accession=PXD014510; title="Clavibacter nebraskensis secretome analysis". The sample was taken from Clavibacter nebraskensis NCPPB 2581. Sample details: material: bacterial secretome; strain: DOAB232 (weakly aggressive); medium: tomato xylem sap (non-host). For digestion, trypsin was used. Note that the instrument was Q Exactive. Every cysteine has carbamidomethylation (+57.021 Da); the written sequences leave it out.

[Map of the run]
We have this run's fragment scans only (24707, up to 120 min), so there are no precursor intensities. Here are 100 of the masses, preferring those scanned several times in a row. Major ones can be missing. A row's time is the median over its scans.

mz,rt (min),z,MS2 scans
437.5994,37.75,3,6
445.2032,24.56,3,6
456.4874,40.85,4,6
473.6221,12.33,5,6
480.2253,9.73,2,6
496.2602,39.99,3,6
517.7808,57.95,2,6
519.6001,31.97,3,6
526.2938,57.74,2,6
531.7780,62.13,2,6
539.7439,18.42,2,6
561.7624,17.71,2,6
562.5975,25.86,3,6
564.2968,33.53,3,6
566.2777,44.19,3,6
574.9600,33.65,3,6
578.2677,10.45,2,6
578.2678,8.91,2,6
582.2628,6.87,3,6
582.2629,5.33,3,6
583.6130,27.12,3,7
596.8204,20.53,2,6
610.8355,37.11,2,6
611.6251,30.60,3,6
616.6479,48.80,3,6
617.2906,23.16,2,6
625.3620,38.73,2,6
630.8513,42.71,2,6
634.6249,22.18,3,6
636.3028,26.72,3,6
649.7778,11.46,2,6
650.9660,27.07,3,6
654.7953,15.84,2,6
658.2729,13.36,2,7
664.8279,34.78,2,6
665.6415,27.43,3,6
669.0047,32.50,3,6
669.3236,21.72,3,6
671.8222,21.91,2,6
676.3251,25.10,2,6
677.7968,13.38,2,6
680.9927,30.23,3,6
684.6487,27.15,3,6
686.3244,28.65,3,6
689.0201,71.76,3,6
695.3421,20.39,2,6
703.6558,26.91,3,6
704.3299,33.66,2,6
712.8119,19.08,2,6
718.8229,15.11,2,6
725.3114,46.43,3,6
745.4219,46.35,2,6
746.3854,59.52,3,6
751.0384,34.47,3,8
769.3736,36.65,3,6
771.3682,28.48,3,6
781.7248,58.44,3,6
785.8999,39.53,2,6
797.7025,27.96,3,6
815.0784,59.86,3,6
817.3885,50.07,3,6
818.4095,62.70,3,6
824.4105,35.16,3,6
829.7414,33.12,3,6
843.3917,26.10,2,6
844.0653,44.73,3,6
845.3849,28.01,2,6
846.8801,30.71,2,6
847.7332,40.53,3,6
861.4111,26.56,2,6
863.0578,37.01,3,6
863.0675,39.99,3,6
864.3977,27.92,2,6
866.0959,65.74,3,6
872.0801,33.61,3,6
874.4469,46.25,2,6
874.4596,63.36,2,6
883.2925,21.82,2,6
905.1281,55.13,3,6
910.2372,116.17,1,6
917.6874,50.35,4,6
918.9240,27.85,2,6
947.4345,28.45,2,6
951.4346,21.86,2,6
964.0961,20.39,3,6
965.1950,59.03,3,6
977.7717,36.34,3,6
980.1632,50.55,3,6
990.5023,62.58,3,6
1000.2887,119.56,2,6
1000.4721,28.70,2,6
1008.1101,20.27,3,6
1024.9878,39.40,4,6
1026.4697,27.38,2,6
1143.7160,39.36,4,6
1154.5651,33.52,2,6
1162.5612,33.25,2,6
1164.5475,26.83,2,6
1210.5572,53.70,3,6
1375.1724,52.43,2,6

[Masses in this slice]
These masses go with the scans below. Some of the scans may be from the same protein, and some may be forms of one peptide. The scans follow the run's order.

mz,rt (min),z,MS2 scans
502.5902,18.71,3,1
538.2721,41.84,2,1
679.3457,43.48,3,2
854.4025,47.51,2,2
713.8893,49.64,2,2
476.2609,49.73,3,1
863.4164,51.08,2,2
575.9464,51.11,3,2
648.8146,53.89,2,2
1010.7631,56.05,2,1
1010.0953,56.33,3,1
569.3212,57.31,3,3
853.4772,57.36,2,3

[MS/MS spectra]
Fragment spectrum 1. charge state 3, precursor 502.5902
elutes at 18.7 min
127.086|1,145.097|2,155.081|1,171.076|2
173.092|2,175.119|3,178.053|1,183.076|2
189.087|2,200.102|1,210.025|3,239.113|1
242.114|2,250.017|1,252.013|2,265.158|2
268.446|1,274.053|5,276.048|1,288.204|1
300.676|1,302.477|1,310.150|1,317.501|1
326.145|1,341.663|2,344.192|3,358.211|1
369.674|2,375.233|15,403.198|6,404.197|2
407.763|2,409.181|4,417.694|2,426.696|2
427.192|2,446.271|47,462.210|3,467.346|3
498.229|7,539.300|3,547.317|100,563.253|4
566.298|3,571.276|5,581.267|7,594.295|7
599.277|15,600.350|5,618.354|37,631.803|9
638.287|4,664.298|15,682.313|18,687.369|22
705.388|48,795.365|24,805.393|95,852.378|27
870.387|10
Putative peptide: TSTHATTTSATASLR
Est. probability: 0.99
Alternative assignments: -
Peak labels:
547.32 → y5
705.39 → y7
446.27 → y4
618.35 → y6
687.37 → y7-H2O
682.31 → b7-H2O
599.28 → b6
375.23 → y3
870.39 → b9-H2O
581.27 → b6-H2O
498.23 → b5
600.35 → y6-H2O
409.18 → b4-H2O
175.12 → y1
344.19 → y7-H2O++
427.19 → b4
189.09 → b2
265.16 → y5-H2O++
341.66 → b7-H2O++
171.08 → b2-H2O
145.10 → int(AT-CO)
173.09 → int(AT)
358.21 → y3-NH3
155.08 → int(AT-H2O)
326.15 → int(STH)
300.68 → y6-H2O++
310.15 → int(THA)
288.20 → y2
239.11 → int(TH)

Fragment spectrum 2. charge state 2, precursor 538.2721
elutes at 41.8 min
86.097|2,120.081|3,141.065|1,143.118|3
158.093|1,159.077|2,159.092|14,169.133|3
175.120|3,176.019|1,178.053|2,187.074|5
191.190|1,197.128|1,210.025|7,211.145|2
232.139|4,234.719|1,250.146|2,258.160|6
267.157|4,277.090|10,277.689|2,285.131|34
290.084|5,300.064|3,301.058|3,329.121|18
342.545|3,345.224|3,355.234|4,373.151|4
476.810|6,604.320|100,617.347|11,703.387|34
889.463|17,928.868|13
Putative peptide: GEWVCVIGR
Est. probability: 0.99
Alternative assignments: -
Peak labels:
604.32 → y5
703.39 → y6
889.46 → y7
159.09 → imm. W
187.07 → b2
373.15 → b3
232.14 → y2
175.12 → y1
345.22 → y3
159.08 → a2
86.10 → imm. L/I
158.09 → y1-NH3

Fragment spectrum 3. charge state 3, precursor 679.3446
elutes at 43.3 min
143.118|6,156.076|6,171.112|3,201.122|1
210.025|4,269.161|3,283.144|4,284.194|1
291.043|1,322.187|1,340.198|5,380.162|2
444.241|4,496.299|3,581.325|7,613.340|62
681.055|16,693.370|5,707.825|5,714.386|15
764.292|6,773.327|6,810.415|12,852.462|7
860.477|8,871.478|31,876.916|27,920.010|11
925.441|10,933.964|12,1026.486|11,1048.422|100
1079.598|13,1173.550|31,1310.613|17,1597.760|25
Putative peptide: AVLSQQVHFTDGDQGIALH
Est. probability: 0.99
Alternative assignments: -
Peak labels:
1173.55 → y11
876.92 → y16++
1310.61 → y12
810.42 → y8
1026.49 → y10
925.44 → y9
156.08 → y1
143.12 → a2
340.20 → y3
171.11 → b2
269.16 → y2
284.19 → b3
322.19 → y3-H2O

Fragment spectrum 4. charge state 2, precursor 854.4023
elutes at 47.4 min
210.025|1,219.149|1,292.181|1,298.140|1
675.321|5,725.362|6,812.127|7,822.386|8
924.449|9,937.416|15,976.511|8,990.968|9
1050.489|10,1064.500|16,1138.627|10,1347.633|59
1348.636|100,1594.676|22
Putative peptide: SATTPAEIDNAEWFR
Est. probability: 0.90
Alternative assignments: -
Peak labels:
1347.63 → y11
937.42 → y7
1050.49 → y8
822.39 → y6
298.14 → int(PAE)

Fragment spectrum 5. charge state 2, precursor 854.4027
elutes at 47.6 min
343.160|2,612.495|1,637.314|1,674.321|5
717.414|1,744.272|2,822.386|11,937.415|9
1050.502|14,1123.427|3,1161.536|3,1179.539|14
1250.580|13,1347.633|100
Same precursor as scan 4 and at about the same time. The peaks in common include scan 4's y6, y7, y8 and y11.
Putative peptide: SATTPAEIDNAEWFR
Est. probability: 0.99
Alternative assignments: -
Peak labels:
1347.63 → y11
1050.50 → y8
1179.54 → y9
1250.58 → y10
822.39 → y6
937.42 → y7
674.32 → y11++
1161.54 → y9-H2O
343.16 → b4-H2O
637.31 → y4

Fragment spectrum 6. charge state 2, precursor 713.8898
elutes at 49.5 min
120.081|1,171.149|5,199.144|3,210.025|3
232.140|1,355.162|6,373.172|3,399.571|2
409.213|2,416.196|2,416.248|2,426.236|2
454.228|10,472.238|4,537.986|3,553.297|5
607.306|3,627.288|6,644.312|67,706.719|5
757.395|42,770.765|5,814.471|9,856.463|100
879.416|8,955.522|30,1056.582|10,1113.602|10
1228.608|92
Putative peptide: VVDGTVVLPWEGR
Est. probability: 0.99
Alternative assignments: -
Peak labels:
856.46 → y7
1228.61 → y11
644.31 → y5
757.40 → y6
955.52 → y8
1056.58 → y9
1113.60 → y10
454.23 → b5-H2O
627.29 → y5-NH3
553.30 → b6-H2O
171.15 → a2
472.24 → b5
199.14 → b2
373.17 → int(VDGT)
232.14 → y2

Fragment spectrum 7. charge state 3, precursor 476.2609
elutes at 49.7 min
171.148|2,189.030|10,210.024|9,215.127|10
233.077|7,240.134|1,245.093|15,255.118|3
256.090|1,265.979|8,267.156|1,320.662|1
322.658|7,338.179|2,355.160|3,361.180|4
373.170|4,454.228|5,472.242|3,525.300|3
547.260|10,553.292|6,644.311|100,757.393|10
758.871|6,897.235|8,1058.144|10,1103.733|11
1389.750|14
Same neutral mass as scan 6, at another charge and at about the same time. Recurring here: that scan's b5, y5 and y6.
Putative peptide: VVDGTVVLPWEGR
Est. probability: 0.90
Alternative assignments: -
Peak labels:
644.31 → y5
547.26 → y4
757.39 → y6
322.66 → y5++
553.29 → b6-H2O
454.23 → b5-H2O
373.17 → int(VDGT)
361.18 → y3
472.24 → b5
171.15 → a2

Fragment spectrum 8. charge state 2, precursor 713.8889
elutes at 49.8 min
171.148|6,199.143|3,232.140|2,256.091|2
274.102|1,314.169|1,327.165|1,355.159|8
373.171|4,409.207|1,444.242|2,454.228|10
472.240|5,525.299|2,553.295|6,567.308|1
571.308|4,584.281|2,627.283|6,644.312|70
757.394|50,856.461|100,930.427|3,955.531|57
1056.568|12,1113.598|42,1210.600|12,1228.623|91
Same precursor as scan 6 and at about the same time. Recurring here: that scan's y2, y5, y6, y7, y8, y9, y10 and y11.
Putative peptide: VVDGTVVLPWEGR
Est. probability: 0.99
Alternative assignments: -
Peak labels:
856.46 → y7
1228.62 → y11
644.31 → y5
955.53 → y8
757.39 → y6
1113.60 → y10
1056.57 → y9
1210.60 → y11-H2O
454.23 → b5-H2O
627.28 → y5-NH3
553.30 → b6-H2O
171.15 → a2
472.24 → b5
571.31 → b6
373.17 → int(VDGT)
199.14 → b2
444.24 → a5
232.14 → y2
256.09 → int(DGT-H2O)
274.10 → int(DGT)
314.17 → b3

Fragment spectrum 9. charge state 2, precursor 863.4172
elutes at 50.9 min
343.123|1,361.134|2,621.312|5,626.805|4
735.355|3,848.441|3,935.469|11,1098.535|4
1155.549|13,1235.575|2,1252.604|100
Putative peptide: SASDLPGYSLNPYWR
Est. probability: 0.99
Alternative assignments: -
Peak labels:
1252.60 → y10
1155.55 → y9
935.47 → y7
621.31 → y4
1098.54 → y8
626.81 → y10++
735.36 → y5
848.44 → y6
1235.58 → y10-NH3
361.13 → b4
343.12 → b4-H2O

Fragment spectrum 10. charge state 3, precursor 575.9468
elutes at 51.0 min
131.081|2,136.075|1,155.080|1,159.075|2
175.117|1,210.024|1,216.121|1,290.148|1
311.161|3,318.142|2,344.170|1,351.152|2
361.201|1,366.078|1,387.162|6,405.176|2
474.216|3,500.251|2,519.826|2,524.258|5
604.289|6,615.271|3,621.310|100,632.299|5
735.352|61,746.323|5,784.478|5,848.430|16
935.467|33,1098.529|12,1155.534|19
The same neutral mass as scan 9, in a different charge state and at about the same time. Recurring here: that scan's y4, y5, y6, y7 and y8.
Putative peptide: SASDLPGYSLNPYWR
Est. probability: 0.99
Alternative assignments: -
Peak labels:
621.31 → y4
735.35 → y5
935.47 → y7
848.43 → y6
1098.53 → y8
604.29 → y4-NH3
632.30 → int(PGYSLN)
524.26 → y3
474.22 → b5
311.16 → y4++
159.08 → b2
405.18 → int(PGYS)
131.08 → a2
318.14 → int(PGY)
136.08 → imm. Y
344.17 → y2-NH3
175.12 → y1
155.08 → int(PG)

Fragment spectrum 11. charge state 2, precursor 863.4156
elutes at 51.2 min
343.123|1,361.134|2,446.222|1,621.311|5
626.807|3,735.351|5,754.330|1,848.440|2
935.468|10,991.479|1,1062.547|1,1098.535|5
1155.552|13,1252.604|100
Same neutral mass as scan 10, in a different charge state and at about the same time. Recurring here: scan 10's y4, y5, y6, y7 and y8.
Putative peptide: SASDLPGYSLNPYWR
Est. probability: 0.99
Alternative assignments: -
Peak labels:
1252.60 → y10
1155.55 → y9
935.47 → y7
1098.54 → y8
621.31 → y4
735.35 → y5
626.81 → y10++
848.44 → y6
361.13 → b4
343.12 → b4-H2O

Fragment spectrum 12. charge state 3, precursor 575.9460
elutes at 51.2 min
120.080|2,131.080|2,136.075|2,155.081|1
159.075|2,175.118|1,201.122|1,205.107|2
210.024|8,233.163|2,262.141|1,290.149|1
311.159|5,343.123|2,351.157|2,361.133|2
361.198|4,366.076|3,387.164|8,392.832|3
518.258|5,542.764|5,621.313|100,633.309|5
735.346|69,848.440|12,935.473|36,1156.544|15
Same neutral mass as scan 11, in a different charge state and at about the same time. Recurring here: scan 11's b4, y4, y5, y6 and y7.
Putative peptide: SASDLPGYSLNPYWR
Est. probability: 0.99
Alternative assignments: -
Peak labels:
621.31 → y4
735.35 → y5
935.47 → y7
848.44 → y6
311.16 → y4++
518.26 → int(PGYSL)
361.20 → y2
131.08 → a2
361.13 → b4
343.12 → b4-H2O
159.08 → b2
136.08 → imm. Y
175.12 → y1
155.08 → int(PG)
201.12 → int(SL)

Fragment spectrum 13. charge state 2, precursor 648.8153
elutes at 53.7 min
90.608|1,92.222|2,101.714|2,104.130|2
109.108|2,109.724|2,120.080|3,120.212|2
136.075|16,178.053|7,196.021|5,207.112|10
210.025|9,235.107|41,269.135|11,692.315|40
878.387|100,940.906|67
Putative peptide: YAIAWMNNWK
Est. probability: 0.85
Alternative assignments: -
Peak labels:
878.39 → y6
235.11 → b2
692.32 → y5
136.08 → imm. Y
207.11 → a2

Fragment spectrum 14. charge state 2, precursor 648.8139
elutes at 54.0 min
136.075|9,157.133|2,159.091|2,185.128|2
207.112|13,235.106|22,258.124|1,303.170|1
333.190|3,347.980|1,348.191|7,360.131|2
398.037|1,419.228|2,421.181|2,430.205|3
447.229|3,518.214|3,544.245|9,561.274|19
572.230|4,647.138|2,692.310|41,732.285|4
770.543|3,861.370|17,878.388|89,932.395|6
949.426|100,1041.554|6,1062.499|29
The same precursor as scan 13 and at about the same time. Recurring here: that scan's b2, y5 and y6.
Putative peptide: YAIAWMNNWK
Est. probability: 0.99
Alternative assignments: -
Peak labels:
949.43 → y7
878.39 → y6
692.31 → y5
1062.50 → y8
235.11 → b2
561.27 → y4
861.37 → y6-NH3
207.11 → a2
136.08 → imm. Y
544.25 → y4-NH3
348.19 → b3
932.40 → y7-NH3
430.21 → y3-NH3
447.23 → y3
333.19 → y2
157.13 → int(AI-CO)
159.09 → imm. W
360.13 → int(MNN)
185.13 → int(AI)
419.23 → b4
258.12 → int(AW)

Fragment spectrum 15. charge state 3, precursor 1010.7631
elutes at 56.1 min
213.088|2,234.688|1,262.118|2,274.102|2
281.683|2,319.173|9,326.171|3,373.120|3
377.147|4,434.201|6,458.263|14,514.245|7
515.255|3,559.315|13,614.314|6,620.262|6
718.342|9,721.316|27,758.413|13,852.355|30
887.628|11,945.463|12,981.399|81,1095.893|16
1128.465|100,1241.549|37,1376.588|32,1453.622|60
Putative peptide: NFDYPDHGLGGIECPDLFEMTADDGSR isolated at M+2
Est. probability: 0.90
Alternative assignments: -
Peak labels:
1128.47 → y10
981.40 → y9
1453.62 → y13
1241.55 → y11
852.36 → y8
721.32 → y7
319.17 → y3
620.26 → y6
434.20 → y4
377.15 → b3
373.12 → int(CPD)
326.17 → int(PDL)
262.12 → b2
213.09 → int(PD)

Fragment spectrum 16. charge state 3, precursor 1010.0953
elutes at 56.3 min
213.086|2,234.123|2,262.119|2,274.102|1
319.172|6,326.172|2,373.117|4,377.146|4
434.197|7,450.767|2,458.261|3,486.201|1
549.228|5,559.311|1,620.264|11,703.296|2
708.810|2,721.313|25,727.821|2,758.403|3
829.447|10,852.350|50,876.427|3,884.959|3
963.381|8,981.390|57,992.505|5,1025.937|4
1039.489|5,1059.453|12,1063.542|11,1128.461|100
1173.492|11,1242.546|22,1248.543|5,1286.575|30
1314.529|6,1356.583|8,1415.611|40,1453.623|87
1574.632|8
Putative peptide: NFDYPDHGLGGIECPDLFEMTADDGSR
Est. probability: 0.99
Alternative assignments: -
Peak labels:
1128.46 → y10
1453.62 → y13
981.39 → y9
852.35 → y8
1415.61 → b13
1286.58 → b12
721.31 → y7
1059.45 → b9
1173.49 → b11
620.26 → y6
963.38 → y9-H2O
1356.58 → y12
434.20 → y4
319.17 → y3
549.23 → y5
377.15 → b3
373.12 → int(CPD)
703.30 → y7-H2O
326.17 → int(PDL)
262.12 → b2
234.12 → a2
213.09 → int(PD)
486.20 → int(CPDL)

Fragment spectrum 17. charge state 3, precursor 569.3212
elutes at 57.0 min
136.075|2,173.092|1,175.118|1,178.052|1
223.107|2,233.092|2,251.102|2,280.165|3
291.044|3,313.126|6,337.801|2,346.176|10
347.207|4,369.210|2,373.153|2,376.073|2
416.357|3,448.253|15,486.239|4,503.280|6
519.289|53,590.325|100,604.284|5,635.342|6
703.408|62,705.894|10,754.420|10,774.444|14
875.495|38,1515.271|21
Putative peptide: YSLLSAPVTALAATATR
Est. probability: 0.99
Alternative assignments: -
Peak labels:
590.33 → y6
703.41 → y7
519.29 → y5
875.50 → y9
448.25 → y4
774.44 → y8
346.18 → b3-H2O
635.34 → b6
347.21 → y3
136.08 → imm. Y
223.11 → a2
251.10 → b2
233.09 → b2-H2O
175.12 → y1
173.09 → int(TA)

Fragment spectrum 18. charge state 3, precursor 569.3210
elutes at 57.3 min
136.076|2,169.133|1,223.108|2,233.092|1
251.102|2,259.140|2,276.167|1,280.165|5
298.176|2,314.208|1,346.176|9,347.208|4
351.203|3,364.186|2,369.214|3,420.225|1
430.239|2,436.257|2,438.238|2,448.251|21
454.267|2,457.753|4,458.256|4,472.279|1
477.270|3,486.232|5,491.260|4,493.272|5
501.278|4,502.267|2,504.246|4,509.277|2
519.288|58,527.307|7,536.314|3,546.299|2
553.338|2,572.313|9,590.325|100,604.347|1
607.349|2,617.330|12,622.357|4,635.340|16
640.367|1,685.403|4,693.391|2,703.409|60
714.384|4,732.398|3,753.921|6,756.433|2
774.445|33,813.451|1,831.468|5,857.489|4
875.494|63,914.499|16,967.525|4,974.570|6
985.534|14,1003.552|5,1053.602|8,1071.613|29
The same precursor as scan 17 and at about the same time. Shared peaks include that scan's b2, b6, y4, y5, y6, y7, y8 and y9.
Putative peptide: YSLLSAPVTALAATATR
Est. probability: 0.99
Alternative assignments: -
Peak labels:
590.33 → y6
875.49 → y9
703.41 → y7
519.29 → y5
774.45 → y8
1071.61 → y11
448.25 → y4
914.50 → b9-H2O
635.34 → b6
985.53 → b10-H2O
617.33 → b6-H2O
346.18 → b3-H2O
572.31 → y6-H2O
1053.60 → y11-H2O
527.31 → y11-H2O++
974.57 → y10
1003.55 → b10
280.17 → int(PVT-H2O)
831.47 → b8
501.28 → y5-H2O
685.40 → y7-H2O
857.49 → y9-H2O
714.38 → b7-H2O
536.31 → y11++
732.40 → b7
369.21 → int(LSAP)
477.27 → b4
251.10 → b2
364.19 → b3
298.18 → int(PVT)
502.27 → y5-NH3
223.11 → a2
553.34 → int(PVTALA)
430.24 → y4-H2O
756.43 → y8-H2O
136.08 → imm. Y
259.14 → y2-NH3
813.45 → b8-H2O
233.09 → b2-H2O
276.17 → y2
314.21 → int(SLL)

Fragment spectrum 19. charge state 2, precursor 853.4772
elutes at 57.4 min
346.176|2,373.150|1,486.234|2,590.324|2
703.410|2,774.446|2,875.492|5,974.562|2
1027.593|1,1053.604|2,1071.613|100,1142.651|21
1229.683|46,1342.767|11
The same neutral mass as scan 18, in a different charge state and at about the same time. The peaks in common include scan 18's y6, y7, y8, y9, y10 and y11.
Putative peptide: YSLLSAPVTALAATATR
Est. probability: 0.99
Alternative assignments: -
Peak labels:
1071.61 → y11
1229.68 → y13
1142.65 → y12
1342.77 → y14
875.49 → y9
346.18 → b3-H2O
974.56 → y10
1053.60 → y11-H2O
774.45 → y8
703.41 → y7
590.32 → y6

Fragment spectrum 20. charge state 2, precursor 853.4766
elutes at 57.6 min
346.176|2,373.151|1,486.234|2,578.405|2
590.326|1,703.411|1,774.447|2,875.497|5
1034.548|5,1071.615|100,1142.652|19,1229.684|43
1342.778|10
Same precursor as scan 19 and at about the same time. Recurring here: that scan's y6, y7, y8, y9, y11, y12, y13 and y14.
Putative peptide: YSLLSAPVTALAATATR
Est. probability: 0.99
Alternative assignments: -
Peak labels:
1071.62 → y11
1229.68 → y13
1142.65 → y12
1342.78 → y14
875.50 → y9
346.18 → b3-H2O
774.45 → y8
703.41 → y7
590.33 → y6

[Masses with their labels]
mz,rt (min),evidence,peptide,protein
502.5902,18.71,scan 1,TSTHATTTSATASLR,Levan fructotransferase (A0AAI8ZFK5)
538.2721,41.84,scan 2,GEWVCVIGR,Levan fructotransferase (A0AAI8ZFK5)
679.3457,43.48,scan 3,AVLSQQVHFTDGDQGIALH,Levan fructotransferase (A0AAI8ZFK5)
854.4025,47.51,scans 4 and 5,SATTPAEIDNAEWFR,Levan fructotransferase (A0AAI8ZFK5)
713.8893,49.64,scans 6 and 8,VVDGTVVLPWEGR,Levan fructotransferase (A0AAI8ZFK5)
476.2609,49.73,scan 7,VVDGTVVLPWEGR,Levan fructotransferase (A0AAI8ZFK5)
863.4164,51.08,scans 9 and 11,SASDLPGYSLNPYWR,Levan fructotransferase (A0AAI8ZFK5)
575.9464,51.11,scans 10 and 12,SASDLPGYSLNPYWR,Levan fructotransferase (A0AAI8ZFK5)
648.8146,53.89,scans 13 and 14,YAIAWMNNWK,Levan fructotransferase (A0AAI8ZFK5)
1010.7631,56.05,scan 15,NFDYPDHGLGGIECPDLFEMTADDGSR isolated at M+2,Levan fructotransferase (A0AAI8ZFK5)
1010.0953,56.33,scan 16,NFDYPDHGLGGIECPDLFEMTADDGSR,Levan fructotransferase (A0AAI8ZFK5)
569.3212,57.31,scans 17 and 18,YSLLSAPVTALAATATR,Levan fructotransferase (A0AAI8ZFK5)
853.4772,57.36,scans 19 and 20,YSLLSAPVTALAATATR,Levan fructotransferase (A0AAI8ZFK5)

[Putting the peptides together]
- Scans 1, 2, 3, 4, 5, 6, 7, 8, 9, 10, 11, 12, 13, 14, 15, 16, 17, 18, 19 and 20: 9 peptides of Levan fructotransferase (CMN_00371, A0AAI8ZFK5). These scans cover residues 31-45, 176-190, 201-209, 229-255, 319-328, 362-378, 386-398, 442-456 and 488-506 of its 524 residues.